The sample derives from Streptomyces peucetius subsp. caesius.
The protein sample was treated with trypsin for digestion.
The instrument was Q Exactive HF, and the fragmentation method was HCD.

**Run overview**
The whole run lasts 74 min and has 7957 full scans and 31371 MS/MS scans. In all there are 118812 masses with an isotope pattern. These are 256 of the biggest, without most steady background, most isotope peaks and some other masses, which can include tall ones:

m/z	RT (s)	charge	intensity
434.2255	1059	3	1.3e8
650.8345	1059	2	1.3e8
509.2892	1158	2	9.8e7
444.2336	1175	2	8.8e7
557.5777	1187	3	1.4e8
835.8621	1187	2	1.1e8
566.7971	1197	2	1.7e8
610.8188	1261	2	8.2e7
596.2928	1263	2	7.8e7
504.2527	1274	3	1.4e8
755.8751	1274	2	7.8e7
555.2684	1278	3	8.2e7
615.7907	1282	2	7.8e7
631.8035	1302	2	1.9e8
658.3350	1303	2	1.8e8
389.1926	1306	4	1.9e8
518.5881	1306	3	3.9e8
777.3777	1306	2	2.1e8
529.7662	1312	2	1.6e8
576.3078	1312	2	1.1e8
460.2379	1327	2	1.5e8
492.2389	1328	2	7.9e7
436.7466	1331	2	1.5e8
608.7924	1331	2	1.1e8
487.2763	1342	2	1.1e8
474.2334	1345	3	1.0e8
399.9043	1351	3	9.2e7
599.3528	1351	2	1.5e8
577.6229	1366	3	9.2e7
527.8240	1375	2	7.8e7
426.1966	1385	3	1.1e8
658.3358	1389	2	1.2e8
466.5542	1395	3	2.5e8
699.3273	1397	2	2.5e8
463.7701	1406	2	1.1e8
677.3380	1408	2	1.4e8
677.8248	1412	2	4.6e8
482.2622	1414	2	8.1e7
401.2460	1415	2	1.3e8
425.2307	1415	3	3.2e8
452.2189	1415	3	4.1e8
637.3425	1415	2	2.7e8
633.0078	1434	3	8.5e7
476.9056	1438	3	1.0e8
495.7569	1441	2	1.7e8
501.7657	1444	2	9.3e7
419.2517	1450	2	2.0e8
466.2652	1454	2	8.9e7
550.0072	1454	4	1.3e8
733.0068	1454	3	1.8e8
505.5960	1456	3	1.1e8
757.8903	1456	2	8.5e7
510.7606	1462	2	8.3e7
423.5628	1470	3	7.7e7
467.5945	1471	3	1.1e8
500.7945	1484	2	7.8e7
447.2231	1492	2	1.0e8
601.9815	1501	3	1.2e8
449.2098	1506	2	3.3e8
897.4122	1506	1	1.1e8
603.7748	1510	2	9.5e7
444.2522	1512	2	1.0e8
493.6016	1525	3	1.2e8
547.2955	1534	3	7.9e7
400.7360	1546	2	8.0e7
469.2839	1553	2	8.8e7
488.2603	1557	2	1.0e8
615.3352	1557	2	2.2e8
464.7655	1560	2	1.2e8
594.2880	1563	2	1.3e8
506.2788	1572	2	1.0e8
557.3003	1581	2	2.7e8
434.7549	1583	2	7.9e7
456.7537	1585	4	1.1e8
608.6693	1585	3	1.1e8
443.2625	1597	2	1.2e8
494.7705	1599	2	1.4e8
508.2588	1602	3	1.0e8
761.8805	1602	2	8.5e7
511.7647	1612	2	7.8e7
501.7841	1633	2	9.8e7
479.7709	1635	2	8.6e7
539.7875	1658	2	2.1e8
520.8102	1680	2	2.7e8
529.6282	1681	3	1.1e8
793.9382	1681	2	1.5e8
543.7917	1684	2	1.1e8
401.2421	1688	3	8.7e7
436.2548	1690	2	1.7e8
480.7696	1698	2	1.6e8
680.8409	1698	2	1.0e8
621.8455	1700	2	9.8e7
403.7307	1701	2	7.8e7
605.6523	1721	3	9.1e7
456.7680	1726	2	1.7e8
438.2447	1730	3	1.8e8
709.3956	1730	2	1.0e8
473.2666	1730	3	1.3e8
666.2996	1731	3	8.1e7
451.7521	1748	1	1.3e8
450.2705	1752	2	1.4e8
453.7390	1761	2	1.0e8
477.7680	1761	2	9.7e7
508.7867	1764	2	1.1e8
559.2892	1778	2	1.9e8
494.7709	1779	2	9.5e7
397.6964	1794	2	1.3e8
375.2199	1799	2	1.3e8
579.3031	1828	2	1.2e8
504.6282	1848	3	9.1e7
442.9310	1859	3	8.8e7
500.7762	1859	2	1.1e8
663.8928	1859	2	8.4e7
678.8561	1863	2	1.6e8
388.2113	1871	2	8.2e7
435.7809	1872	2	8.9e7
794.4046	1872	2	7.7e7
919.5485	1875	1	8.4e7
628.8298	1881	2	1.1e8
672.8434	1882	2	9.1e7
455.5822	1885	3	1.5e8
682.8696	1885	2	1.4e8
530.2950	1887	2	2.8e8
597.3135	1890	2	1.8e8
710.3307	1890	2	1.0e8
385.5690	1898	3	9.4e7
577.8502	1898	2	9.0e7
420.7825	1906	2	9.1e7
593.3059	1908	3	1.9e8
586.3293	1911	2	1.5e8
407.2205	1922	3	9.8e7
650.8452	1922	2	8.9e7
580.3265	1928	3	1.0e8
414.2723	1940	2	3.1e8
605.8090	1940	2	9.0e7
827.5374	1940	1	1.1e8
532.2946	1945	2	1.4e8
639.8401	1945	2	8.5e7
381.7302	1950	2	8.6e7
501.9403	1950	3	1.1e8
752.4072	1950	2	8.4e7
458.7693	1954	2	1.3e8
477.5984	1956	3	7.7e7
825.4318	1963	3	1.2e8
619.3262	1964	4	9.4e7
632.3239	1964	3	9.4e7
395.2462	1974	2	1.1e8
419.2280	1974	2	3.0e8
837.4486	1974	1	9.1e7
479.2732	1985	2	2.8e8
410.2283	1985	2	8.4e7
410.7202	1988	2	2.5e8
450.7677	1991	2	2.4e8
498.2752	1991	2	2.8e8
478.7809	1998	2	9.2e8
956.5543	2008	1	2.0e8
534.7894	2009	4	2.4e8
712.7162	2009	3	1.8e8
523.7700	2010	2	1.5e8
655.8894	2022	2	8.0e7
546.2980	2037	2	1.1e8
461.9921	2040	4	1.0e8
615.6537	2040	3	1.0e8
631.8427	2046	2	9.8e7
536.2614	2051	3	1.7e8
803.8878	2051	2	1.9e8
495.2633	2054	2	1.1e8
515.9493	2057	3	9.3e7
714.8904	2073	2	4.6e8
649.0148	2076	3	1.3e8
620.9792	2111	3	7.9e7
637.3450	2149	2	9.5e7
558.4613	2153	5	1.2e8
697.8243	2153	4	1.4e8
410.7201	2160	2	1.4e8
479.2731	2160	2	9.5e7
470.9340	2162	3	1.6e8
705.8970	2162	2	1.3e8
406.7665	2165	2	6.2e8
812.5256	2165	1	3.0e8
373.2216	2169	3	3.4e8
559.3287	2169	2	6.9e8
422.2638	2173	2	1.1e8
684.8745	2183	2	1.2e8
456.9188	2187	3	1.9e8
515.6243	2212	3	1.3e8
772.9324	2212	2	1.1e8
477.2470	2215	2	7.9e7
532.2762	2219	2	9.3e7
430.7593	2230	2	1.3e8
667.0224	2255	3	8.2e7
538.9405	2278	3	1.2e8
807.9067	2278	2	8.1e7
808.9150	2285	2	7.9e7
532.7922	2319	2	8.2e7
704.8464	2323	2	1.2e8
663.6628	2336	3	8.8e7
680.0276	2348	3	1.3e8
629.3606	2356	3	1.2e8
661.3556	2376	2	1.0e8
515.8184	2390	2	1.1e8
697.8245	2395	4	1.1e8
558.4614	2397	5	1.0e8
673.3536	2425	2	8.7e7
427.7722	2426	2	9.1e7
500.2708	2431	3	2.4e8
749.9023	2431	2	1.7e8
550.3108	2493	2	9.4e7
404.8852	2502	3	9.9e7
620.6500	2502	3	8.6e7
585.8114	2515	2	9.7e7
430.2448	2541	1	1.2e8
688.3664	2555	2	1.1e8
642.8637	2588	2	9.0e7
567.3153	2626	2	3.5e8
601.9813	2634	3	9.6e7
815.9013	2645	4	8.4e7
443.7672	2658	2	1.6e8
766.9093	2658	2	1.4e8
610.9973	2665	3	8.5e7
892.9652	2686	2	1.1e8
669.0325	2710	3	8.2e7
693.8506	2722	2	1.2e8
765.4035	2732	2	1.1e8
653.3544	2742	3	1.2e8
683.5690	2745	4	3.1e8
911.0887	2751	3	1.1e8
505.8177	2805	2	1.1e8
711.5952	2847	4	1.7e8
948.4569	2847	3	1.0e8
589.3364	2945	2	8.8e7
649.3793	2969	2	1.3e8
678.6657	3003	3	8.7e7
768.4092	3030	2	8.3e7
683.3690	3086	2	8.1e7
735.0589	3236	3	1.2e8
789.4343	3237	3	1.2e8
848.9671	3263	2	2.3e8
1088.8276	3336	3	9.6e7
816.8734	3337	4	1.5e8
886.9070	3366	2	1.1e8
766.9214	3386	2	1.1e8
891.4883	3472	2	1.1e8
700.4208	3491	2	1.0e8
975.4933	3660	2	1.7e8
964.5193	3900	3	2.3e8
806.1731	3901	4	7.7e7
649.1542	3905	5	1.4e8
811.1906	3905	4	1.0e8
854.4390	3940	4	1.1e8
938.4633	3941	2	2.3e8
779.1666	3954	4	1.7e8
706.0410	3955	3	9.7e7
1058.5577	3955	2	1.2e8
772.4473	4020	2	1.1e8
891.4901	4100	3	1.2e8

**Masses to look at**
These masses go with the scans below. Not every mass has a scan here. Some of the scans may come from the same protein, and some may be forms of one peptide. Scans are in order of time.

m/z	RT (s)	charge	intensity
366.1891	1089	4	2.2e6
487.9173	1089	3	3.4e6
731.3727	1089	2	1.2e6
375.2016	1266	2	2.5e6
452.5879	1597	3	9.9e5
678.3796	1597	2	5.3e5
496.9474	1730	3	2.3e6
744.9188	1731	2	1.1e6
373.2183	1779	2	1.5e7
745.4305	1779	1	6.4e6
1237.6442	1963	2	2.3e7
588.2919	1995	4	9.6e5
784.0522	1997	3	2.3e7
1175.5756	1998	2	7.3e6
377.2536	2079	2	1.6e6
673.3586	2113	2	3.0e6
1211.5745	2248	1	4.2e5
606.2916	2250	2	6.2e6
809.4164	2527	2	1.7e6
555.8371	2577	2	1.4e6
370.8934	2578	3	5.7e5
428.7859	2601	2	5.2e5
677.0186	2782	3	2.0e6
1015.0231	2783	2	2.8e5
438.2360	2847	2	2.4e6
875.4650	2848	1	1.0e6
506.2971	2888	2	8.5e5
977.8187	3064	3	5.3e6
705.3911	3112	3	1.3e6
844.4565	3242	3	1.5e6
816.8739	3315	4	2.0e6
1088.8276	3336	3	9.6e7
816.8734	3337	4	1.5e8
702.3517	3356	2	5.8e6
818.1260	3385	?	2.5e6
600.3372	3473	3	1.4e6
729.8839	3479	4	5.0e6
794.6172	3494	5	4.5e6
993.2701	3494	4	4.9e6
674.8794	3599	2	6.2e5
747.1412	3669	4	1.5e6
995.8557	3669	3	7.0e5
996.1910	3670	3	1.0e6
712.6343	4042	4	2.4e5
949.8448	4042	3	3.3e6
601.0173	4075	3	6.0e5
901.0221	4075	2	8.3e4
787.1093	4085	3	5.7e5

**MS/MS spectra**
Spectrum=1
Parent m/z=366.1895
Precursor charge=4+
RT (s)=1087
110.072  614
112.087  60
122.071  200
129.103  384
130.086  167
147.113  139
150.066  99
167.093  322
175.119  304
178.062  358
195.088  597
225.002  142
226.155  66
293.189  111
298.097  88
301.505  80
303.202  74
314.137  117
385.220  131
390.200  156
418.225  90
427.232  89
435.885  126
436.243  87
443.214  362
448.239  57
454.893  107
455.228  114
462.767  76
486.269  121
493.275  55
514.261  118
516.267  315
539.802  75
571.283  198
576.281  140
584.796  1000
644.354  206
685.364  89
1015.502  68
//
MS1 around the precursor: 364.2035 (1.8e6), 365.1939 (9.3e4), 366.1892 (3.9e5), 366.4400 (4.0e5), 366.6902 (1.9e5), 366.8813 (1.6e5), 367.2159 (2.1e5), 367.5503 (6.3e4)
Peak labels: 175.119 (y1); 448.239 (y3); 644.354 (y5); 516.267 (y8++); 584.796 (y9++); 390.200 (y9+++); 435.885 (y10+++); 454.893 (y11+++); 576.281 (y9-NH3++); 129.103 (a2); 167.093 (GH-CO internal); 195.088 (GH internal); 298.097 (HC(cam) internal); 110.072 (immonium H); 112.087 (immonium R-NH3); 455.228 (y11+++ 13C)
First choice: VGHHC(cam)ARPVC(cam)LR [near certain, 99%]

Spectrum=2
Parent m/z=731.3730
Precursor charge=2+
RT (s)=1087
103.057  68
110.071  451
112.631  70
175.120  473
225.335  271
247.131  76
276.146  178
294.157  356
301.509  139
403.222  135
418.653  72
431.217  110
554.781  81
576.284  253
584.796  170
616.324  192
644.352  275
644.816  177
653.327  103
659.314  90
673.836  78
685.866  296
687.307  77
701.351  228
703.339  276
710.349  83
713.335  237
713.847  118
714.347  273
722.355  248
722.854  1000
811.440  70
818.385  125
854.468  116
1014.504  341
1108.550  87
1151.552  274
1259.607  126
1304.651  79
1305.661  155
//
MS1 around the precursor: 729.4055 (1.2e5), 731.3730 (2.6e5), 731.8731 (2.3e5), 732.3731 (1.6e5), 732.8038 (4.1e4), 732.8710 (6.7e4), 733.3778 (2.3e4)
Same neutral mass as scan 1, in a different charge state and at about the same time. Shared peaks include that scan's y1, y5 and y9++.
Peak labels: 175.120 (y1); 644.352 (y5); 584.796 (y9++); 1305.661 (y10); 653.327 (y10++); 294.157 (b3); 431.217 (b4); 818.385 (b7); 1014.504 (b9); 854.468 (y7-NH3); 1151.552 (y9-NH3); 576.284 (y9-NH3++); 644.816 (y10-NH3++); 276.146 (b3-H2O); 403.222 (a4); 722.355 (prec-H2O++); 722.854 (prec-NH3++); 110.071 (immonium H)
First choice: VGHHC(cam)ARPVC(cam)LR [near certain, 99%]

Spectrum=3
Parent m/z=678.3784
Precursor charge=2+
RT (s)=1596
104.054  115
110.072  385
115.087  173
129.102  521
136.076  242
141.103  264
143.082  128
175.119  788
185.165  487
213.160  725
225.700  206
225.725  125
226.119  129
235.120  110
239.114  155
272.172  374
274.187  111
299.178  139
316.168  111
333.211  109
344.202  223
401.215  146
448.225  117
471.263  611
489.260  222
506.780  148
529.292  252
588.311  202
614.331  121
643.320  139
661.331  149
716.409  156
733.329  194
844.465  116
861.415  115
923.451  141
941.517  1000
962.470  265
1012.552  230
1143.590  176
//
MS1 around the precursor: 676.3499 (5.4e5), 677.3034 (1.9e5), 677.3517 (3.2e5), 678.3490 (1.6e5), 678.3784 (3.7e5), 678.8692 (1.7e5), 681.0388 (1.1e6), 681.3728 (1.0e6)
Peak labels: 175.119 (y1); 274.187 (y2); 588.311 (y5); 716.409 (y6); 844.465 (y8); 941.517 (y9); 471.263 (y9++); 1012.552 (y10); 506.780 (y10++); 1143.590 (y11); 213.160 (b2); 344.202 (b3); 185.165 (a2); 226.119 (APG internal); 316.168 (LMA internal); 104.054 (immonium M)
First choice: VLMAPGAKGEQVR [near certain, 99%]

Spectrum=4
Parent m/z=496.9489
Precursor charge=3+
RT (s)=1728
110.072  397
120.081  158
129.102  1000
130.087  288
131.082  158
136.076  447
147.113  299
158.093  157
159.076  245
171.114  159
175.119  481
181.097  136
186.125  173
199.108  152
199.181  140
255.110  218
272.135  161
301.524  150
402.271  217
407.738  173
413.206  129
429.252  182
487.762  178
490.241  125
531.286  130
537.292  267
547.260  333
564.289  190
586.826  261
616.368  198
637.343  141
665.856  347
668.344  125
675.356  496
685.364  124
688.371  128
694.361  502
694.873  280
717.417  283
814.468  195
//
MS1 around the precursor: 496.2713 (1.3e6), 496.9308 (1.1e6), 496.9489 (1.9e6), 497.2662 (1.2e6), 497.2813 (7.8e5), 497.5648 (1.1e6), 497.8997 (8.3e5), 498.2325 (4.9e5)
Peak labels: 147.113 (y1); 402.271 (y4); 616.368 (y6); 717.417 (y7); 814.468 (y8); 407.738 (y8++); 272.135 (b2); 490.241 (b4); 547.260 (b5); 675.356 (b6); 129.102 (y1-H2O); 130.087 (y1-NH3); 255.110 (b2-NH3); 413.206 (PTVD internal); 120.081 (immonium F)
First choice: DRFAGKPTVDVGVK [very likely, 90%]

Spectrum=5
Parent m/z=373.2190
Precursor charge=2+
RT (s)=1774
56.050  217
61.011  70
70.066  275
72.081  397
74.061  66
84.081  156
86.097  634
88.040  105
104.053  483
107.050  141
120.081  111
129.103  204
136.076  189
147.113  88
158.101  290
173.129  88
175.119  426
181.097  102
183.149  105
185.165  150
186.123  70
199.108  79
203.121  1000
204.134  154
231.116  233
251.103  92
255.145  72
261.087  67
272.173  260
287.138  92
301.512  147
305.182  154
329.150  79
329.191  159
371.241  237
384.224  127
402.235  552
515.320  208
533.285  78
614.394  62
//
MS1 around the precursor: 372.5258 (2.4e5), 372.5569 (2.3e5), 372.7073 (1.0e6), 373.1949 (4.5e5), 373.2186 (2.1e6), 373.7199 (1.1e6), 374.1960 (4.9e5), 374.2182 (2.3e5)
Peak labels: 147.113 (y1); 204.134 (y2); 305.182 (y3); 402.235 (y4); 515.320 (y5); 614.394 (y6); 231.116 (b2); 129.103 (y1-H2O); 186.123 (y2-H2O); 384.224 (y4-H2O); 203.121 (a2); 181.097 (PT-H2O internal); 199.108 (PT internal); 70.066 (immonium P); 72.081 (immonium V); 74.061 (immonium T); 84.081 (immonium K-NH3); 86.097 (immonium L/I); 104.053 (immonium M)
First choice: MVLPTGK [near certain, 99%]

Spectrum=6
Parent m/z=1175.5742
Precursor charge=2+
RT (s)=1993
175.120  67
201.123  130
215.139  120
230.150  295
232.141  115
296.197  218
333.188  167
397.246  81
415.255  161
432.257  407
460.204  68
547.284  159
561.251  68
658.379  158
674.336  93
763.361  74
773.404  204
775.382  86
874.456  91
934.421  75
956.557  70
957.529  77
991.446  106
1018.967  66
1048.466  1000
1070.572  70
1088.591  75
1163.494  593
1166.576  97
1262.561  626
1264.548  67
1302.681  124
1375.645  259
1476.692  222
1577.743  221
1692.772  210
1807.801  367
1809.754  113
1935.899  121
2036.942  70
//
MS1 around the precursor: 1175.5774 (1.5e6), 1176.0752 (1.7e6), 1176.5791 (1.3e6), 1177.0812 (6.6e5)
Peak labels: 175.120 (y1); 232.141 (y2); 333.188 (y3); 432.257 (y4); 547.284 (y5); 763.361 (y7); 934.421 (y9); 991.446 (y10); 1048.466 (y11); 1163.494 (y12); 1262.561 (y13); 1375.645 (y14); 1476.692 (y15); 1577.743 (y16); 1692.772 (y17); 1807.801 (y18); 1935.899 (y19); 2036.942 (y20); 1018.967 (y20++); 201.123 (b2); 415.255 (b4); 658.379 (b6); 773.404 (b7); 874.456 (b8); 1088.591 (b10); 1302.681 (b12); 296.197 (b3-H2O); 397.246 (b4-H2O); 1070.572 (b10-H2O); 1166.576 (prec-H2O++); 215.139 (TI internal); 230.150 (TK internal); 460.204 (TKDD internal)
First choice: VTITKDDTTIVDGGGNSEDVTGR [near certain, 99%]

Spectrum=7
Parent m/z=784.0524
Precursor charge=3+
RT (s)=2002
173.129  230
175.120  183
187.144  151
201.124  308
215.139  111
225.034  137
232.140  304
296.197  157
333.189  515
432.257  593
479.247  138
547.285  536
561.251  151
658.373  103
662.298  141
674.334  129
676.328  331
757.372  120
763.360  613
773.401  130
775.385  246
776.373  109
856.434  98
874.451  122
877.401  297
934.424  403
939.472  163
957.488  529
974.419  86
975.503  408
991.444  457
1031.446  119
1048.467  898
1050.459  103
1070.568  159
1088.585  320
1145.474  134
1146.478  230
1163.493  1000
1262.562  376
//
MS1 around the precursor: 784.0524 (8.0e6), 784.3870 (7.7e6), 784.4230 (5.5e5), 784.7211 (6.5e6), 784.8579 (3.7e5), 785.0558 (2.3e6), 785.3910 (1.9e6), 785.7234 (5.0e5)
The same neutral mass as scan 6, at another charge and at about the same time. Recurring here: that scan's y4, y5, y7, y9, y10, y11, y12 and y13.
Peak labels: 175.120 (y1); 232.140 (y2); 333.189 (y3); 432.257 (y4); 547.285 (y5); 676.328 (y6); 763.360 (y7); 877.401 (y8); 934.424 (y9); 991.444 (y10); 1048.467 (y11); 1163.493 (y12); 1262.562 (y13); 201.124 (b2); 658.373 (b6); 773.401 (b7); 874.451 (b8); 975.503 (b9); 1088.585 (b10); 974.419 (y10-NH3); 1031.446 (y11-NH3); 1145.474 (y12-H2O); 296.197 (b3-H2O); 856.434 (b8-H2O); 957.488 (b9-H2O); 479.247 (b9-H2O++); 1070.568 (b10-H2O); 173.129 (a2); 187.144 (TI-CO internal); 215.139 (TI internal)
First choice: VTITKDDTTIVDGGGNSEDVTGR [near certain, 99%]

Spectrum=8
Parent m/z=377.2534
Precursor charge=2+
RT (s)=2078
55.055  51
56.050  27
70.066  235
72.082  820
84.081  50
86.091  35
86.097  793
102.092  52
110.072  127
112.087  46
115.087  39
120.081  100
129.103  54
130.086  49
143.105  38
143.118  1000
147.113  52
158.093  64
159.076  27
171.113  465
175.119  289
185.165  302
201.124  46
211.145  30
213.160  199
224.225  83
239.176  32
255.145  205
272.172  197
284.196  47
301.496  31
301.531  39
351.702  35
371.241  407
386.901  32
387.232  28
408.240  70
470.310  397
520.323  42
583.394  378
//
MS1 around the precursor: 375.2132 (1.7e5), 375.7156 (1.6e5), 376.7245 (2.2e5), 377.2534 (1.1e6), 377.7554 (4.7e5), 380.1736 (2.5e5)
Peak labels: 175.119 (y1); 272.172 (y2); 371.241 (y3); 470.310 (y4); 583.394 (y5); 171.113 (b2); 284.196 (b3); 158.093 (y1-NH3); 255.145 (y2-NH3); 143.118 (a2); 185.165 (VL-CO internal); 213.160 (VL internal); 70.066 (immonium P); 72.082 (immonium V); 86.097 (immonium L/I); 112.087 (immonium R-NH3)
First choice: AVLVVPR [near certain, 99%]

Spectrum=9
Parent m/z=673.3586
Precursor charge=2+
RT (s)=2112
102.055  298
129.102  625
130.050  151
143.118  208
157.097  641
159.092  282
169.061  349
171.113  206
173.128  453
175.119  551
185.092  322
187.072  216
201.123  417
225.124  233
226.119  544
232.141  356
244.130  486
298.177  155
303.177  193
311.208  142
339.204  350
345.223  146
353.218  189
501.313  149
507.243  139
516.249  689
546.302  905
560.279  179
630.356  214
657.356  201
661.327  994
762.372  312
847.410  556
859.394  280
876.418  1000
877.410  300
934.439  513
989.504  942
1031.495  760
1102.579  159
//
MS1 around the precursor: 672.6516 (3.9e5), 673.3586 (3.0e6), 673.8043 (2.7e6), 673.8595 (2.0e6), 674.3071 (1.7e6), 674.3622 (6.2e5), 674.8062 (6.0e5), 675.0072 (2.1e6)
Peak labels: 175.119 (y1); 232.141 (y2); 303.177 (y3); 560.279 (y5); 661.327 (y6); 762.372 (y7); 876.418 (y8); 989.504 (y9); 1102.579 (y10); 157.097 (b2); 244.130 (b3); 859.394 (y8-NH3); 226.119 (b3-H2O); 339.204 (b4-H2O); 129.102 (a2); 173.128 (SI-CO internal); 201.123 (SI internal); 102.055 (immonium E)
First choice: GVSILNTTQEAGR [near certain, 99%]
Likely interfering peptide: EGEPSWDGGSLGR, charge 2, m/z 673.80; its peaks: 187.072 (b2); 345.223 (y3); 546.302 (y6); 847.410 (y8); 934.439 (y9); 1031.495 (y10)

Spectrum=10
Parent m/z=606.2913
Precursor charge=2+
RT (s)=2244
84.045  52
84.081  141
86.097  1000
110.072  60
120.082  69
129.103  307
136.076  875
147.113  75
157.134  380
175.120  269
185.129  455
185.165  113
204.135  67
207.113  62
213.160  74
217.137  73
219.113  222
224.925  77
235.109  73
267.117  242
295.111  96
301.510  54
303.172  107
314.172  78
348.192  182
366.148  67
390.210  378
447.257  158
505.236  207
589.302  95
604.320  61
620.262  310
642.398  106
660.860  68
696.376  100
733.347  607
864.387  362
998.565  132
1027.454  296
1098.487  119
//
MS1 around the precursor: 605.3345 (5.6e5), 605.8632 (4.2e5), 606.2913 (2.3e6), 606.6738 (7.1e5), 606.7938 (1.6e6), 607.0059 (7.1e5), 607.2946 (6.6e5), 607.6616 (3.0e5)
Peak labels: 175.120 (y1); 390.210 (y4); 505.236 (y5); 620.262 (y6); 733.347 (y7); 864.387 (y8); 1027.454 (y9); 1098.487 (y10); 185.129 (b2); 348.192 (b3); 157.134 (a2); 207.113 (AY-CO internal); 235.109 (AY internal); 267.117 (YM-CO internal); 295.111 (YM internal); 366.148 (AYM internal); 86.097 (immonium L/I); 136.076 (immonium Y)
First choice: IAYMLDDSGAR [near certain, 99%]

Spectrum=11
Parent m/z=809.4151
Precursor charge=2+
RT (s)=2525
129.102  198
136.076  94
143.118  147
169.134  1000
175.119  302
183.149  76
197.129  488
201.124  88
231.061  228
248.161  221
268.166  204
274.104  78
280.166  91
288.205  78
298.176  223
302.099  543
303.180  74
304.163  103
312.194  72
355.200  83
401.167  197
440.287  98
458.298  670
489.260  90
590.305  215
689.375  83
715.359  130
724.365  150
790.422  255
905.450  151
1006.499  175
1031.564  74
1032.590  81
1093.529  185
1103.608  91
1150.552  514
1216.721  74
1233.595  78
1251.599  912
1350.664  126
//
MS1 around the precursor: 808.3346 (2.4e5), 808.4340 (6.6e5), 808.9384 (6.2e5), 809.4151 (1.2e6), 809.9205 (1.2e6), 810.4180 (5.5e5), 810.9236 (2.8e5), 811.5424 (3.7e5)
Peak labels: 175.119 (y1); 303.180 (y2); 489.260 (y3); 590.305 (y4); 689.375 (y5); 790.422 (y6); 905.450 (y7); 1006.499 (y8); 1093.529 (y9); 1150.552 (y10); 1251.599 (y11); 1350.664 (y12); 724.365 (y13++); 268.166 (b3); 1233.595 (y11-H2O); 715.359 (y13-H2O++); 143.118 (a2); 169.134 (PV-CO internal); 197.129 (PV internal); 201.124 (VT internal); 280.166 (PVT-H2O internal); 298.176 (PVT internal); 355.200 (PVTG internal)
First choice: GLPVTGSTDTVTWQR [near certain, 99%]

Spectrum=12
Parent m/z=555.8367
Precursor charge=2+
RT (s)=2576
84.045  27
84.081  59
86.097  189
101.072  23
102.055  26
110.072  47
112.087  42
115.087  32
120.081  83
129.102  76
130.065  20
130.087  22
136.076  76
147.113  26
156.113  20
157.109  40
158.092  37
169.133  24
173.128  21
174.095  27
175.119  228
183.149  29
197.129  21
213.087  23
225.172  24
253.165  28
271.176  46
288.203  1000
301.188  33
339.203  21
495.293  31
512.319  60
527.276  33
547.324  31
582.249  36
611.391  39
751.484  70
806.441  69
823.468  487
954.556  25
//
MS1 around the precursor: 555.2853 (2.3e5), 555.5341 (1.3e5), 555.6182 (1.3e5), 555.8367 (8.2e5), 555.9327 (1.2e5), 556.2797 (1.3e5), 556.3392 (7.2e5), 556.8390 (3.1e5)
Peak labels: 175.119 (y1); 288.203 (y2); 954.556 (y8); 512.319 (b4); 611.391 (b5); 823.468 (b7); 157.109 (y1-H2O); 158.092 (y1-NH3); 271.176 (y2-NH3); 253.165 (b2-NH3); 495.293 (b4-NH3); 806.441 (b7-NH3); 547.324 (prec-NH3++); 169.133 (VP-CO internal); 197.129 (VP internal); 213.087 (PD internal); 84.045 (immonium E-H2O); 86.097 (immonium L/I); 102.055 (immonium E); 112.087 (immonium R-NH3)
First choice: RLLEVPDLR [near certain, 99%]

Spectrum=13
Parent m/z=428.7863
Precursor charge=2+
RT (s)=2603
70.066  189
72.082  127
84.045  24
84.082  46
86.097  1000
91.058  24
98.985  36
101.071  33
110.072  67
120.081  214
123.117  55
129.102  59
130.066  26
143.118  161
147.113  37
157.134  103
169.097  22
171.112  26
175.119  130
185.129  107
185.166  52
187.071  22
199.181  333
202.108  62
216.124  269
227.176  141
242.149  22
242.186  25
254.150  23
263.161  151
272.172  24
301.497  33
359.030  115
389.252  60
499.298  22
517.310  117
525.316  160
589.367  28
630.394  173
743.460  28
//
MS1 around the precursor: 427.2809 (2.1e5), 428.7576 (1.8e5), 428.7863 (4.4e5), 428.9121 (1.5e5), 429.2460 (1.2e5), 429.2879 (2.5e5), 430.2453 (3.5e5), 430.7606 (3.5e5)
Peak labels: 175.119 (y1); 389.252 (y3); 517.310 (y4); 630.394 (y5); 227.176 (b2); 499.298 (y4-H2O); 199.181 (a2); 242.149 (LQ internal); 84.045 (immonium Q-NH3); 86.097 (immonium L/I); 101.071 (immonium Q)
First choice: LLLQTLR [very likely, 95%]

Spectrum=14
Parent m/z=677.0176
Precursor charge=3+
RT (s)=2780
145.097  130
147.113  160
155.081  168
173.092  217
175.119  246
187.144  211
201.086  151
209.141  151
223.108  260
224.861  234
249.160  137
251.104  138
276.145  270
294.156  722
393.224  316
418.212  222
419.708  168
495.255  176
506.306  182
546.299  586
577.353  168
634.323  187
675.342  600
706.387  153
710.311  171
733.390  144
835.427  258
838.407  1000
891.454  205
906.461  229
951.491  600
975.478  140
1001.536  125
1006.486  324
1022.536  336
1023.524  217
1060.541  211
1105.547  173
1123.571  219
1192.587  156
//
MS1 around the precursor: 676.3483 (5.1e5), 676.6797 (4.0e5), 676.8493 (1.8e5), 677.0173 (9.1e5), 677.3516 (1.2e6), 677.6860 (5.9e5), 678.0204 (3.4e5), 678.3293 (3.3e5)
Peak labels: 147.113 (y1); 546.299 (y5); 675.342 (y6); 838.407 (y7); 419.708 (y7++); 951.491 (y8); 1022.536 (y9); 1123.571 (y10); 294.156 (b3); 393.224 (b4); 506.306 (b5); 577.353 (b6); 706.387 (b7); 835.427 (b8); 418.212 (b8++); 906.461 (b9); 1105.547 (y10-H2O); 276.145 (b3-H2O); 495.255 (b10-H2O++); 1060.541 (b11-H2O); 145.097 (AT-CO internal); 155.081 (AT-H2O internal); 173.092 (AT internal); 201.086 (AE internal)
First choice: GVHVLAEEATALYEGARDK [near certain, 99%]

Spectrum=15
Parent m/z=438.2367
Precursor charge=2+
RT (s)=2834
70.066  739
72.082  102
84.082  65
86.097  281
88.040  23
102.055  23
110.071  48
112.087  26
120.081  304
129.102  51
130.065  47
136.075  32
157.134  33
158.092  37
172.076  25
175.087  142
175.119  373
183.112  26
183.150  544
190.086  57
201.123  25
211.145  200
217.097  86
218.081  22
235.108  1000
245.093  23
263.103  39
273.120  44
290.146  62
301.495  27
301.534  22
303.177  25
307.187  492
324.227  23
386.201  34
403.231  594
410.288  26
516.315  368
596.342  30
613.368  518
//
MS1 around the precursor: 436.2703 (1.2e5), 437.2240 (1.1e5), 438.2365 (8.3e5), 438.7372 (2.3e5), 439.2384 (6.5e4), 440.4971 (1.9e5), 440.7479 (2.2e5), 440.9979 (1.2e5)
Peak labels: 175.119 (y1); 290.146 (y2); 403.231 (y3); 516.315 (y4); 613.368 (y5); 307.187 (y5++); 263.103 (b2); 158.092 (y1-NH3); 273.120 (y2-NH3); 386.201 (y3-NH3); 596.342 (y5-NH3); 245.093 (b2-H2O); 88.040 (a1); 235.108 (a2); 183.150 (PI-CO internal); 211.145 (PI internal); 324.227 (PIL internal); 70.066 (immonium P); 86.097 (immonium L/I); 112.087 (immonium R-NH3); 120.081 (immonium F)
First choice: DFPILDR [near certain, 99%]

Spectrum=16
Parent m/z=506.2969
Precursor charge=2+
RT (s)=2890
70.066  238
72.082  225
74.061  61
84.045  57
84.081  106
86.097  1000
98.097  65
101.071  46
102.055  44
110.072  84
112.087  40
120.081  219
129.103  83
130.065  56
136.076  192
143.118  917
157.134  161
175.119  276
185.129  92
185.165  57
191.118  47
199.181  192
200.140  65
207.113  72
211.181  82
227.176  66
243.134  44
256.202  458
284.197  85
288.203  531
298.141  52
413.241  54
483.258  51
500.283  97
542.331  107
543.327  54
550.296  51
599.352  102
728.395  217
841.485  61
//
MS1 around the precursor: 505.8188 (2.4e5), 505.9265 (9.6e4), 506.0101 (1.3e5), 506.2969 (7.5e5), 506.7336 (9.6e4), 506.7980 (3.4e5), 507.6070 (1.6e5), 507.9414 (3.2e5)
Against scan 12, the neutral mass is about 99.08 Da lighter. The peaks in common include that scan's y1 and y2. Moved by the same mass: scan 12's b4 to 413.241 (b3 here).
Peak labels: 175.119 (y1); 288.203 (y2); 500.283 (y4); 599.352 (y5); 728.395 (y6); 841.485 (y7); 284.197 (b2); 413.241 (b3); 483.258 (y4-NH3); 143.118 (a1); 256.202 (a2); 243.134 (LE internal); 70.066 (immonium P); 72.082 (immonium V); 84.045 (immonium E-H2O); 86.097 (immonium L/I); 102.055 (immonium E); 112.087 (immonium R-NH3)
First choice: (cam)-LLEVPDLR [very likely, 90%]

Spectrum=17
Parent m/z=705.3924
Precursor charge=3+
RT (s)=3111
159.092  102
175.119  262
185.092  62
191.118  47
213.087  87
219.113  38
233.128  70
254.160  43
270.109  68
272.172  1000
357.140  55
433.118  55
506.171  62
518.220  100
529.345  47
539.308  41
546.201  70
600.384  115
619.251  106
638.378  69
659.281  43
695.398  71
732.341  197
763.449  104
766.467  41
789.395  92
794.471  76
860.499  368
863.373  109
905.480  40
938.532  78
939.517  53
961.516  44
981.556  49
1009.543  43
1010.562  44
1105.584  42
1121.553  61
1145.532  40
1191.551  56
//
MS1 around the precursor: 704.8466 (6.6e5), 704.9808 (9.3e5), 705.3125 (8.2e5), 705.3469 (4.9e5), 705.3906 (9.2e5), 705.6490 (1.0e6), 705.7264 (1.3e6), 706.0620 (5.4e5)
Peak labels: 175.119 (y1); 529.345 (y5); 600.384 (y6); 763.449 (y7); 860.499 (y8); 1105.584 (y11); 254.160 (b2); 539.308 (b4); 638.378 (b5); 695.398 (b6); 794.471 (b7); 938.532 (b9); 1009.543 (b10); 905.480 (b19-NH3++); 961.516 (b20-H2O++); 766.467 (a7); 159.092 (immonium W)
First choice: RPWVVGVSGASGTPYAAAVLR [near certain, 99%]

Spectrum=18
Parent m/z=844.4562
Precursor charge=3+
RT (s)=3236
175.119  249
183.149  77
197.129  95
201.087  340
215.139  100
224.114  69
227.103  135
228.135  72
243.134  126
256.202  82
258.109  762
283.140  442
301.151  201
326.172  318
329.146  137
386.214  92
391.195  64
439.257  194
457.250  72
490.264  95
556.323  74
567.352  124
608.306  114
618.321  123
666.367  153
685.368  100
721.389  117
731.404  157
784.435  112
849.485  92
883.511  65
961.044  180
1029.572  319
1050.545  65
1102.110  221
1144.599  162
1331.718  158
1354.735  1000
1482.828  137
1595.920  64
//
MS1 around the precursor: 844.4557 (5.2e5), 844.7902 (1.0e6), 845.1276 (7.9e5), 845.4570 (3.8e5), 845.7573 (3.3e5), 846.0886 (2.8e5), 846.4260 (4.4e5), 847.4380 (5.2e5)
Peak labels: 175.119 (y1); 391.195 (y3); 490.264 (y4); 618.321 (y5); 731.404 (y6); 1029.572 (y10); 1144.599 (y11); 1354.735 (y13); 1482.828 (y14); 1595.920 (y15); 961.044 (y18++); 1102.110 (y21++); 201.087 (b2); 258.109 (b3); 329.146 (b4); 301.151 (y5-NH3++); 197.129 (PV internal); 215.139 (EL-CO internal); 228.135 (QV internal); 243.134 (EL internal); 283.140 (PAN internal); 326.172 (PVE internal); 439.257 (PVEL internal); 567.352 (PVELK internal); 608.306 (PANPVE internal)
First choice: AEGAPANPVELKPIDGGALLQVTDR [near certain, 99%]

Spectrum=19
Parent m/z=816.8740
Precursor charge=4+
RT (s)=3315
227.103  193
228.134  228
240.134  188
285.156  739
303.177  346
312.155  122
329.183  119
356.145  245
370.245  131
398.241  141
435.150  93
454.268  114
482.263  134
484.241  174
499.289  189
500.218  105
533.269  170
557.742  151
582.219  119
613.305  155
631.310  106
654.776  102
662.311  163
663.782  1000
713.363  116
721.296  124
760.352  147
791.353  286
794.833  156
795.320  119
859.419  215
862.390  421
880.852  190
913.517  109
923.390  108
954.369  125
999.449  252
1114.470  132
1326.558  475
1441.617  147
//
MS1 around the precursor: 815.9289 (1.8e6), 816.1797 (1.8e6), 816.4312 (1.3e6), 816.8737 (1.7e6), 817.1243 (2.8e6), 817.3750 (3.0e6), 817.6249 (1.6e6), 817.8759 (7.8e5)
Peak labels: 303.177 (y2); 533.269 (y4); 662.311 (y5); 791.353 (y6); 862.390 (y7); 999.449 (y8); 1114.470 (y9); 557.742 (y9++); 1326.558 (y11); 663.782 (y11++); 721.296 (y12++); 794.833 (y13++); 880.852 (y15++); 285.156 (b3); 398.241 (b4); 499.289 (b5); 654.776 (y11-H2O++); 482.263 (b5-NH3); 370.245 (a4); 227.103 (PE internal); 228.134 (IN internal); 329.183 (NLT internal); 356.145 (PEE internal); 435.150 (GDFD internal); 484.241 (PEEK internal); 631.310 (PEEKF internal); 760.352 (PEEKFE internal)
First choice: GINLTPEEKFEVFGDFDPDDHAEETEQR [near certain, 99%]

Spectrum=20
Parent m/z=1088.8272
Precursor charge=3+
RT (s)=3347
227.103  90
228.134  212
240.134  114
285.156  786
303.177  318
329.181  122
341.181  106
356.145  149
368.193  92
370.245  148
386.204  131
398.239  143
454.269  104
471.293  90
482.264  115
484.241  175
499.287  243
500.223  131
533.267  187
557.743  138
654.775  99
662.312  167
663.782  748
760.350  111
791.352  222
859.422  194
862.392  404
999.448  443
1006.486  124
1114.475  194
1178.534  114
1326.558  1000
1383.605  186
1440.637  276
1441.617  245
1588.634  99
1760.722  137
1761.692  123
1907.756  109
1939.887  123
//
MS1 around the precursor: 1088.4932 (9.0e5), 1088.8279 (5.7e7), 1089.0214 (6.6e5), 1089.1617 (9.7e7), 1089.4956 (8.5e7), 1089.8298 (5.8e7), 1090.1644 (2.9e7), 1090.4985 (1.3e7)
The same neutral mass as scan 19, at another charge. Recurring here: that scan's y5, y6, y7, y8, y9, y9++, y11 and y11++.
Peak labels: 303.177 (y2); 533.267 (y4); 662.312 (y5); 791.352 (y6); 862.392 (y7); 999.448 (y8); 500.223 (y8++); 1114.475 (y9); 557.743 (y9++); 1326.558 (y11); 663.782 (y11++); 1588.634 (y13); 1907.756 (y16); 1383.605 (y23++); 285.156 (b3); 398.239 (b4); 499.287 (b5); 654.775 (y11-H2O++); 482.264 (b5-NH3); 370.245 (a4); 471.293 (a5); 227.103 (PE internal); 228.134 (IN internal); 329.181 (NLT internal); 356.145 (PEE internal); 484.241 (PEEK internal); 760.350 (PEEKFE internal)
First choice: GINLTPEEKFEVFGDFDPDDHAEETEQR [near certain, 99%]

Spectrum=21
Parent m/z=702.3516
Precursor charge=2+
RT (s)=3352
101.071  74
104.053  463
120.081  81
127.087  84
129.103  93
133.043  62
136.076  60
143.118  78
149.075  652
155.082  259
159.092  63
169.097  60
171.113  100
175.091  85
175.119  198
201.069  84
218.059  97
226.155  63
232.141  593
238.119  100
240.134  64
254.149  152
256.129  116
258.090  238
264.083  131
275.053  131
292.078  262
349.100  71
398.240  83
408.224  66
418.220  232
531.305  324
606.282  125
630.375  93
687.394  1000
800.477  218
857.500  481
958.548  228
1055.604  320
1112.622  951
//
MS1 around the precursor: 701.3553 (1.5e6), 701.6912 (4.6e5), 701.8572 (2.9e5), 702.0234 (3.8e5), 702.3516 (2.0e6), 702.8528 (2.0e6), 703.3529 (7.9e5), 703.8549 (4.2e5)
Peak labels: 175.119 (y1); 232.141 (y2); 418.220 (y3); 531.305 (y4); 630.375 (y5); 687.394 (y6); 800.477 (y7); 857.500 (y8); 958.548 (y9); 1055.604 (y10); 1112.622 (y11); 292.078 (b2); 349.100 (b3); 264.083 (a2); 127.087 (GP-CO internal); 143.118 (GI-CO internal); 155.082 (GP internal); 171.113 (GI internal); 218.059 (C(cam)G internal); 238.119 (GPT-H2O internal); 256.129 (GPT internal); 104.053 (immonium M); 133.043 (immonium C(cam)); 159.092 (immonium W)
First choice: MC(cam)GPTGIGVLWGR [near certain, 99%]

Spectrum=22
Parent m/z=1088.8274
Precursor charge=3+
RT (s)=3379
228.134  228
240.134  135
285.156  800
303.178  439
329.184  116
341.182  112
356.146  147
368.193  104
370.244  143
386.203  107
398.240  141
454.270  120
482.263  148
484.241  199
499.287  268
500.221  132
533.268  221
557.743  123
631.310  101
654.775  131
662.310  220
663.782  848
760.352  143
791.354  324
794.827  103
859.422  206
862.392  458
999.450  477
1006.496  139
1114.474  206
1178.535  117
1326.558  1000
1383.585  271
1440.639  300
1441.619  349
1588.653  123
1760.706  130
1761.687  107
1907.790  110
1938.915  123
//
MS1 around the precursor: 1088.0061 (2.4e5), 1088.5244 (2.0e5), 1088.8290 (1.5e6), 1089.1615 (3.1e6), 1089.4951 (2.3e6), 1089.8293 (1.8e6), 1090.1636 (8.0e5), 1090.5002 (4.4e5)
Same precursor as scan 20. The peaks in common include scan 20's y7, y8, y9, y9++, y11, y11++, y13 and y23++.
Peak labels: 303.178 (y2); 533.268 (y4); 662.310 (y5); 791.354 (y6); 862.392 (y7); 999.450 (y8); 1114.474 (y9); 557.743 (y9++); 1326.558 (y11); 663.782 (y11++); 1588.653 (y13); 794.827 (y13++); 1760.706 (y15); 1383.585 (y23++); 285.156 (b3); 398.240 (b4); 499.287 (b5); 1938.915 (b17); 654.775 (y11-H2O++); 482.263 (b5-NH3); 370.244 (a4); 228.134 (IN internal); 329.184 (NLT internal); 356.146 (PEE internal); 484.241 (PEEK internal); 631.310 (PEEKF internal); 760.352 (PEEKFE internal)
First choice: GINLTPEEKFEVFGDFDPDDHAEETEQR [near certain, 99%]

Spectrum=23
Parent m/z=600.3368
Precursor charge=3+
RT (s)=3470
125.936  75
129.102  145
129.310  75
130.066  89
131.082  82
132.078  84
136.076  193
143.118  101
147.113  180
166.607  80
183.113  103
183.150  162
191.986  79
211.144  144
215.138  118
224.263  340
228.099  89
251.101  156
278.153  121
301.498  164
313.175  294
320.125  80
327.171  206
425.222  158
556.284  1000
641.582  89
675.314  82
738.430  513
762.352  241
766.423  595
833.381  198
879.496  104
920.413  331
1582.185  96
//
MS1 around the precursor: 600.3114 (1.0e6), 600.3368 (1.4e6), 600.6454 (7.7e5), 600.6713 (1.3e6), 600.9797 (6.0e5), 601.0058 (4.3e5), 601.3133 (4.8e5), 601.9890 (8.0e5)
Peak labels: no ion series assigned
First choice: none found
Seems to contain ions of: DRGIGGPILSASSYFMK, charge 3, m/z 600.31; its peaks: 147.113 (y1); 278.153 (y2); 425.222 (y3); 556.284 (b6); 675.314 (y5); 762.352 (y6); 766.423 (b8); 833.381 (y7); 920.413 (y8)

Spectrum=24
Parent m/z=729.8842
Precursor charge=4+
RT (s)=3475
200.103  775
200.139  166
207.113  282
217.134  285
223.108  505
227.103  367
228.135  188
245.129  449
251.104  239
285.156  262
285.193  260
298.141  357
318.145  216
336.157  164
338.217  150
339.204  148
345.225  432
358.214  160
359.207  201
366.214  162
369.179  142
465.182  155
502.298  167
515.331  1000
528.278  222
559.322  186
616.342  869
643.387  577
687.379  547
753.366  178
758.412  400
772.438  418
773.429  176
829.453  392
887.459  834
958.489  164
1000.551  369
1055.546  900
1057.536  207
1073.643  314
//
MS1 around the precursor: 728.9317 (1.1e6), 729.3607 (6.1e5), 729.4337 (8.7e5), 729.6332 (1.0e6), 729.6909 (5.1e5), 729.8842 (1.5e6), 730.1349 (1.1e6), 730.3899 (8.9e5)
Peak labels: 345.225 (y3); 515.331 (y5); 643.387 (y6); 772.438 (y7); 887.459 (y8); 1000.551 (y9); 200.103 (b3); 958.489 (b19++); 285.156 (VGQ internal); 318.145 (SFT-H2O internal); 336.157 (SFT internal)
First choice: GAAISFTLGDIHPHDVGQVLDEQGIAVR with an M+1 precursor [very likely, 90%]

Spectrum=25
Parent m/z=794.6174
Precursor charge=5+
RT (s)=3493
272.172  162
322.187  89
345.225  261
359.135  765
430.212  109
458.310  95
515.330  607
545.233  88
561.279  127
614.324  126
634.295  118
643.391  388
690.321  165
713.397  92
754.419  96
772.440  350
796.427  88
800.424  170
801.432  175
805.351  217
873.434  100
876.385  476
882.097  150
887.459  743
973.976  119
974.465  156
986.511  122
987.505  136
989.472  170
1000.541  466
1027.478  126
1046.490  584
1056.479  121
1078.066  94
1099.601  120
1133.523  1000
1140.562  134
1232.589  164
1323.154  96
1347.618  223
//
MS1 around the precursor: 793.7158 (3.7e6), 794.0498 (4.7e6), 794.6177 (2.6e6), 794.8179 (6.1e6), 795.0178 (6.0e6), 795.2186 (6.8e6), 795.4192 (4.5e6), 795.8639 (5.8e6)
Peak labels: 345.225 (y3); 458.310 (y4); 515.330 (y5); 643.391 (y6); 772.440 (y7); 887.459 (y8); 1000.541 (y9); 1099.601 (y10); 754.419 (y7-H2O); 634.295 (PHDVGQ internal)
First choice: IIGPTTAEDRGAAISFTLGDIHPHDVGQVLDEQGIAVR [toss-up, 60%]

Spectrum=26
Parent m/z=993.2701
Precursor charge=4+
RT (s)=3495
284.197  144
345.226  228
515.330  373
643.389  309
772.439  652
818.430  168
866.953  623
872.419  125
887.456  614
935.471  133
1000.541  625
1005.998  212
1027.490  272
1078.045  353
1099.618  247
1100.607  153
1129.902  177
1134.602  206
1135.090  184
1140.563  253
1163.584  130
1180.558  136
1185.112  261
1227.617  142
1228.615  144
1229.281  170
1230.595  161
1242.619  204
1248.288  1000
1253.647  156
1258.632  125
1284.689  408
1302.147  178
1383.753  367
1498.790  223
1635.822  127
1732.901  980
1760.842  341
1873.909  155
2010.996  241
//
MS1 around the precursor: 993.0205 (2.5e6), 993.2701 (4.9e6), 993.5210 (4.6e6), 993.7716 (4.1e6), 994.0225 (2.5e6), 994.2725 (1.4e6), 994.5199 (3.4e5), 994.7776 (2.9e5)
Peak labels: 345.226 (y3); 515.330 (y5); 643.389 (y6); 772.439 (y7); 887.456 (y8); 1000.541 (y9); 1099.618 (y10); 1284.689 (y12); 1383.753 (y13); 1498.790 (y14); 1635.822 (y15); 818.430 (y15++); 1732.901 (y16); 866.953 (y16++); 935.471 (y17++); 1078.045 (y20++); 1134.602 (y21++); 1185.112 (y22++); 1258.632 (y23++); 1302.147 (y24++); 1229.281 (y35+++); 1248.288 (y36+++); 284.197 (b3); 1253.647 (b13); 1227.617 (b24-NH3++)
First choice: IIGPTTAEDRGAAISFTLGDIHPHDVGQVLDEQGIAVR with an M+1 precursor [near certain, 99%]

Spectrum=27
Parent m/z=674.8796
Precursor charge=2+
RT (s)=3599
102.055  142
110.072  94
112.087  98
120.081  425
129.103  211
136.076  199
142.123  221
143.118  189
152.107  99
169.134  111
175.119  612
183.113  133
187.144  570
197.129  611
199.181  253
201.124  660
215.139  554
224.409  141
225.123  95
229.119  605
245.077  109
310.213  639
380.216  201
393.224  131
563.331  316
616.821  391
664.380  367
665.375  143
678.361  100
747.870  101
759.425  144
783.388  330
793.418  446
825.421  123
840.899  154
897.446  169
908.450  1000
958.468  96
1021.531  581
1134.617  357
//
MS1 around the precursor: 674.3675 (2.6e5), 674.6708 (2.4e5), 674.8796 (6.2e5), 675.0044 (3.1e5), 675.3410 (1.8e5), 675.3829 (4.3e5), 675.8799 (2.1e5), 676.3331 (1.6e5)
Peak labels: 175.119 (y1); 393.224 (y3); 563.331 (y5); 664.380 (y6); 793.418 (y7); 908.450 (y8); 1021.531 (y9); 1134.617 (y10); 215.139 (b2); 197.129 (b2-H2O); 310.213 (b3-H2O); 187.144 (a2); 201.124 (LD-CO internal); 229.119 (LD internal); 245.077 (DE internal); 102.055 (immonium E); 112.087 (immonium R-NH3); 120.081 (immonium F)
First choice: LTLLDETGIAFR [near certain, 99%]

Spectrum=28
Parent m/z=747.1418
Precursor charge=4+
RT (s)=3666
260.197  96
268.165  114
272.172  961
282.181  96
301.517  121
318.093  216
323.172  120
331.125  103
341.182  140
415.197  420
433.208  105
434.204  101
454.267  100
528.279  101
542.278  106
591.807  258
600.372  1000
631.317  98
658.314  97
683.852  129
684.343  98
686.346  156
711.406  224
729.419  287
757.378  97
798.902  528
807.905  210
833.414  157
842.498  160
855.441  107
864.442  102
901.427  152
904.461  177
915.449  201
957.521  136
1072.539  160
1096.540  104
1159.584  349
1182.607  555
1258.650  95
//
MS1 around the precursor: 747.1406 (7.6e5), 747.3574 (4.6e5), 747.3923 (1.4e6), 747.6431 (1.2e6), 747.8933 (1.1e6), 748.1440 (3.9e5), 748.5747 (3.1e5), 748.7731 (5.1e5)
Peak labels: 260.197 (y2); 600.372 (y6); 729.419 (y7); 842.498 (y8); 957.521 (y9); 1072.539 (y10); 1159.584 (y11); 1258.650 (y12); 282.181 (b3); 631.317 (b6); 915.449 (b8); 542.278 (b10++); 1182.607 (b11); 591.807 (b11++); 683.852 (b13++); 757.378 (b14++); 807.905 (b15++); 864.442 (b16++); 711.406 (y7-H2O); 798.902 (b15-H2O++); 855.441 (b16-H2O++); 268.165 (PAV internal); 318.093 (SDD internal); 341.182 (PGSV internal); 433.208 (PSFT internal); 454.267 (PGSVL internal)
First choice: APLPHDFHPAVPSFTLVSDDIEPGSVLK [near certain, 99%]

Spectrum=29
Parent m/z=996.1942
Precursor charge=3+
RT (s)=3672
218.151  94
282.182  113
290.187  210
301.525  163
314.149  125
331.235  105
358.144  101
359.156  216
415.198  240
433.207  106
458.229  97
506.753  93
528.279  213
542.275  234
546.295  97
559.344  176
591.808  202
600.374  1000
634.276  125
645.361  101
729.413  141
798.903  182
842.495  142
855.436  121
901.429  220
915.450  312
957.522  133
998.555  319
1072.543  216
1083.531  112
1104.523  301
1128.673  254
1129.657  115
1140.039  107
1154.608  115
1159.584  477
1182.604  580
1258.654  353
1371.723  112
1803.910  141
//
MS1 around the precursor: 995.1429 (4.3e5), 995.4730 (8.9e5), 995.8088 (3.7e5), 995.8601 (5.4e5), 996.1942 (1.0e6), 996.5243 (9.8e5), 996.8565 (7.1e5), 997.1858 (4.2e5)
Peak labels: 600.374 (y6); 729.413 (y7); 842.495 (y8); 957.522 (y9); 1072.543 (y10); 1159.584 (y11); 1258.654 (y12); 1371.723 (y13); 1803.910 (y17); 282.182 (b3); 915.450 (b8); 458.229 (b8++); 506.753 (b9++); 1083.531 (b10); 542.275 (b10++); 1182.604 (b11); 591.808 (b11++); 798.903 (b15-H2O++); 855.436 (b16-H2O++); 1154.608 (a11); 433.207 (PSFT internal); 546.295 (PSFTL internal); 634.276 (PHDFH internal); 645.361 (PSFTLV internal)
First choice: APLPHDFHPAVPSFTLVSDDIEPGSVLK with an M+1 precursor [very likely, 90%]

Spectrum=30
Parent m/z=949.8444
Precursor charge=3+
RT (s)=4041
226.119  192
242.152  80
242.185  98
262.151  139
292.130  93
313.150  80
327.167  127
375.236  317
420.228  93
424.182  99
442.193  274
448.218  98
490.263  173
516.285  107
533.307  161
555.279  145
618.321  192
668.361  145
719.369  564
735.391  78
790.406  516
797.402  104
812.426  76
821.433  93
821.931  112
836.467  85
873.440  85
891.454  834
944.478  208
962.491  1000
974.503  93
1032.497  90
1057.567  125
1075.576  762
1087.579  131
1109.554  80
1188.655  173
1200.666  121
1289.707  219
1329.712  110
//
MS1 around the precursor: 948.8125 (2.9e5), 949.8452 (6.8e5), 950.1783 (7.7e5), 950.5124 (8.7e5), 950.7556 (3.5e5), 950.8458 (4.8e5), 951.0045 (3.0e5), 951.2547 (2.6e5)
Peak labels: 262.151 (y2); 375.236 (y3); 490.263 (y4); 618.321 (y5); 719.369 (y6); 790.406 (y7); 891.454 (y8); 962.491 (y9); 1075.576 (y10); 1188.655 (y11); 1289.707 (y12); 242.185 (b2); 533.307 (b4); 974.503 (b8); 1087.579 (b9); 1200.666 (b10); 1329.712 (b11); 873.440 (y8-H2O); 944.478 (y9-H2O); 1057.567 (y10-H2O); 516.285 (b4-NH3); 735.391 (b13-H2O++); 821.433 (b15-H2O++); 226.119 (QP internal); 292.130 (YQ internal); 327.167 (PQT internal); 442.193 (PQTD internal); 555.279 (PQTDL internal); 668.361 (PQTDLL internal); 821.931 (b15-H2O++ 13C)
First choice: LKYQPQTDLLEGTATLLATATQDLSR [near certain, 99%]

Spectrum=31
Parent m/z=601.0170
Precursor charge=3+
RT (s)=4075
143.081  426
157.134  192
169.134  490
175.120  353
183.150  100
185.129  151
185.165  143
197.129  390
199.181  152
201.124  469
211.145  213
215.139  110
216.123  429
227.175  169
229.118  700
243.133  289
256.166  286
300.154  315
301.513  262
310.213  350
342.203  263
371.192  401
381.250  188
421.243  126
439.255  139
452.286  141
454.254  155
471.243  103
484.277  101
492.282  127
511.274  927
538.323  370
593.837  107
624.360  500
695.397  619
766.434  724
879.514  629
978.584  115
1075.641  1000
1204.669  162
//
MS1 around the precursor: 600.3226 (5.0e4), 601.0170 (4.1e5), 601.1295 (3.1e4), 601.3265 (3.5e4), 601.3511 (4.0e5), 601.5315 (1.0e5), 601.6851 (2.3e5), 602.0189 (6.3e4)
Peak labels: 175.120 (y1); 454.254 (y4); 511.274 (y5); 624.360 (y6); 695.397 (y7); 766.434 (y8); 879.514 (y9); 978.584 (y10); 1075.641 (y11); 538.323 (y11++); 1204.669 (y12); 143.081 (b2); 256.166 (b3); 371.192 (b4); 484.277 (b5); 593.837 (y12-H2O++); 157.134 (AL-CO internal); 169.134 (PV-CO internal); 185.129 (AL internal); 197.129 (PV internal); 199.181 (IL-CO internal); 201.124 (LD-CO internal); 215.139 (LE-CO internal); 227.175 (IL internal); 229.118 (LD internal); 243.133 (LE internal); 300.154 (ALD internal); 310.213 (PVL internal); 342.203 (LDI internal); 381.250 (PVLA internal); 439.255 (LEPV internal); 452.286 (PVLAA internal); 471.243 (DILE internal)
First choice: AALDILEPVLAALGAAHR [near certain, 99%]

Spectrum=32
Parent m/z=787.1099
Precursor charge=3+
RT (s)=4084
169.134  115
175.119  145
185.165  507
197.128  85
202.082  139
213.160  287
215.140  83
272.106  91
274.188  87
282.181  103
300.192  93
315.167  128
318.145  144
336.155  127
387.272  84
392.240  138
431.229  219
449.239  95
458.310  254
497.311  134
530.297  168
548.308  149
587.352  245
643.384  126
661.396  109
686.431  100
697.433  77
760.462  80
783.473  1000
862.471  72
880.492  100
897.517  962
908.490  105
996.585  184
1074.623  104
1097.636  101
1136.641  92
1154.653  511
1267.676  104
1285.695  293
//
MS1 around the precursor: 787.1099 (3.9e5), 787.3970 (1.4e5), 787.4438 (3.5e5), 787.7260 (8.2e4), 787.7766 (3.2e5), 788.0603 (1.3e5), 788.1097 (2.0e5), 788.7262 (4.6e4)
Peak labels: 175.119 (y1); 274.188 (y2); 387.272 (y3); 458.310 (y4); 587.352 (y5); 783.473 (y7); 392.240 (y7++); 897.517 (y8); 996.585 (y9); 1097.636 (y10); 1154.653 (y11); 1285.695 (y12); 213.160 (b2); 300.192 (b3); 548.308 (b5); 661.396 (b6); 760.462 (b7); 1074.623 (b10); 880.492 (y8-NH3); 1136.641 (y11-H2O); 1267.676 (y12-H2O); 282.181 (b3-H2O); 530.297 (b5-H2O); 643.384 (b6-H2O); 185.165 (a2); 169.134 (PV-CO internal); 197.128 (PV internal); 202.082 (SN internal); 215.140 (TL internal); 315.167 (SNI internal); 318.145 (SFT-H2O internal); 336.155 (SFT internal); 449.239 (SFTL internal)
First choice: IVSFTLVSNIMGTVNPVEAIVR [near certain, 99%]

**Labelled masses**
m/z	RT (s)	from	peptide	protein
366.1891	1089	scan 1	VGHHC(cam)ARPVC(cam)LR	cysteine desulfurase (A0ABY6I685)
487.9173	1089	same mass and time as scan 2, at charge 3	VGHHC(cam)ARPVC(cam)LR	cysteine desulfurase (A0ABY6I685)
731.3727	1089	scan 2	VGHHC(cam)ARPVC(cam)LR	cysteine desulfurase (A0ABY6I685)
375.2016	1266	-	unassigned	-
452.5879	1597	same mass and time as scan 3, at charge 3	VLMAPGAKGEQVR	L,D-transpeptidase family protein (A0ABY6IAG3)
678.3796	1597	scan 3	VLMAPGAKGEQVR	L,D-transpeptidase family protein (A0ABY6IAG3)
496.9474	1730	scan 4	DRFAGKPTVDVGVK	-
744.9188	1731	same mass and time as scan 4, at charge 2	DRFAGKPTVDVGVK	-
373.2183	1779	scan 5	MVLPTGK	-
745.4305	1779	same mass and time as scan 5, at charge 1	MVLPTGK	-
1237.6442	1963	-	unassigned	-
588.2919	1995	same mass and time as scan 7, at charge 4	VTITKDDTTIVDGGGNSEDVTGR	-
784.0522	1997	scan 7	VTITKDDTTIVDGGGNSEDVTGR	-
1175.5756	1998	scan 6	VTITKDDTTIVDGGGNSEDVTGR	-
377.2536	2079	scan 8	AVLVVPR	-
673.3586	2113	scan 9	GVSILNTTQEAGR	-
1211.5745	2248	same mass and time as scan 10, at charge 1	IAYMLDDSGAR	-
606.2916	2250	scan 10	IAYMLDDSGAR	-
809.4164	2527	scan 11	GLPVTGSTDTVTWQR	L,D-transpeptidase family protein (A0ABY6IAG3)
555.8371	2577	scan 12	RLLEVPDLR	cysteine desulfurase (A0ABY6I685)
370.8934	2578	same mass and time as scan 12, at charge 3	RLLEVPDLR	cysteine desulfurase (A0ABY6I685)
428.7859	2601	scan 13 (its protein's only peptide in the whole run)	LLLQTLR	FdhF/YdeP family oxidoreductase (A0ABY6IGY6) (rests on one peptide)
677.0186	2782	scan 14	GVHVLAEEATALYEGARDK	cysteine desulfurase (A0ABY6I685)
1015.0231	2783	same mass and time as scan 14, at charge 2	GVHVLAEEATALYEGARDK	cysteine desulfurase (A0ABY6I685)
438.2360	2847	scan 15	DFPILDR	cysteine desulfurase (A0ABY6I685)
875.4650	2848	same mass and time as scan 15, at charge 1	DFPILDR	cysteine desulfurase (A0ABY6I685)
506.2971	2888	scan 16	(cam)-LLEVPDLR	cysteine desulfurase (A0ABY6I685)
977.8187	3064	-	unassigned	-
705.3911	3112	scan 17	RPWVVGVSGASGTPYAAAVLR	ubiX
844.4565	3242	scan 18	AEGAPANPVELKPIDGGALLQVTDR	-
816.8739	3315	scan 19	GINLTPEEKFEVFGDFDPDDHAEETEQR	-
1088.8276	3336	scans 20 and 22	GINLTPEEKFEVFGDFDPDDHAEETEQR	-
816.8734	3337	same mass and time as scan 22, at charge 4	GINLTPEEKFEVFGDFDPDDHAEETEQR	-
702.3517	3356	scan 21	MC(cam)GPTGIGVLWGR	cysteine desulfurase (A0ABY6I685)
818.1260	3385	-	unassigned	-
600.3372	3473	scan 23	unassigned	-
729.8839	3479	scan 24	GAAISFTLGDIHPHDVGQVLDEQGIAVR with an M+1 precursor	cysteine desulfurase (A0ABY6I685)
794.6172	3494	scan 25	IIGPTTAEDRGAAISFTLGDIHPHDVGQVLDEQGIAVR (uncertain)	cysteine desulfurase (A0ABY6I685), if the peptide is right
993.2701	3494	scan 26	IIGPTTAEDRGAAISFTLGDIHPHDVGQVLDEQGIAVR with an M+1 precursor	cysteine desulfurase (A0ABY6I685)
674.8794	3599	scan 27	LTLLDETGIAFR	ubiX
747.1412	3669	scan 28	APLPHDFHPAVPSFTLVSDDIEPGSVLK	-
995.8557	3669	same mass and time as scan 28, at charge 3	APLPHDFHPAVPSFTLVSDDIEPGSVLK	-
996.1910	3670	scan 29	APLPHDFHPAVPSFTLVSDDIEPGSVLK with an M+1 precursor	-
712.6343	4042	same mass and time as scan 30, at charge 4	LKYQPQTDLLEGTATLLATATQDLSR	-
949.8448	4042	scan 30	LKYQPQTDLLEGTATLLATATQDLSR	-
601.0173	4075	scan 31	AALDILEPVLAALGAAHR	pknB
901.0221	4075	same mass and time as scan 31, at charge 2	AALDILEPVLAALGAAHR	pknB
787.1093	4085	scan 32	IVSFTLVSNIMGTVNPVEAIVR	cysteine desulfurase (A0ABY6I685)

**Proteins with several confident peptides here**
- Scans 1, 2, 12, 14, 15, 16, 21, 24, 26 and 32: 9 peptides of cysteine desulfurase (OGH68_08305, A0ABY6I685). These scans cover residues 16-22, 63-81, 177-198, 237-249 and 325-383 of its 418 residues. Scan 25 may belong here too.
- Scans 3 and 11: 2 peptides of L,D-transpeptidase family protein (OGH68_22745, A0ABY6IAG3). These scans cover residues 79-91 and 127-141 of its 287 residues.
- Scans 17 and 27: 2 peptides of Flavin prenyltransferase UbiX (ubiX, A0ABY6I9N0). These scans cover residues 10-30 and 49-60 of its 225 residues.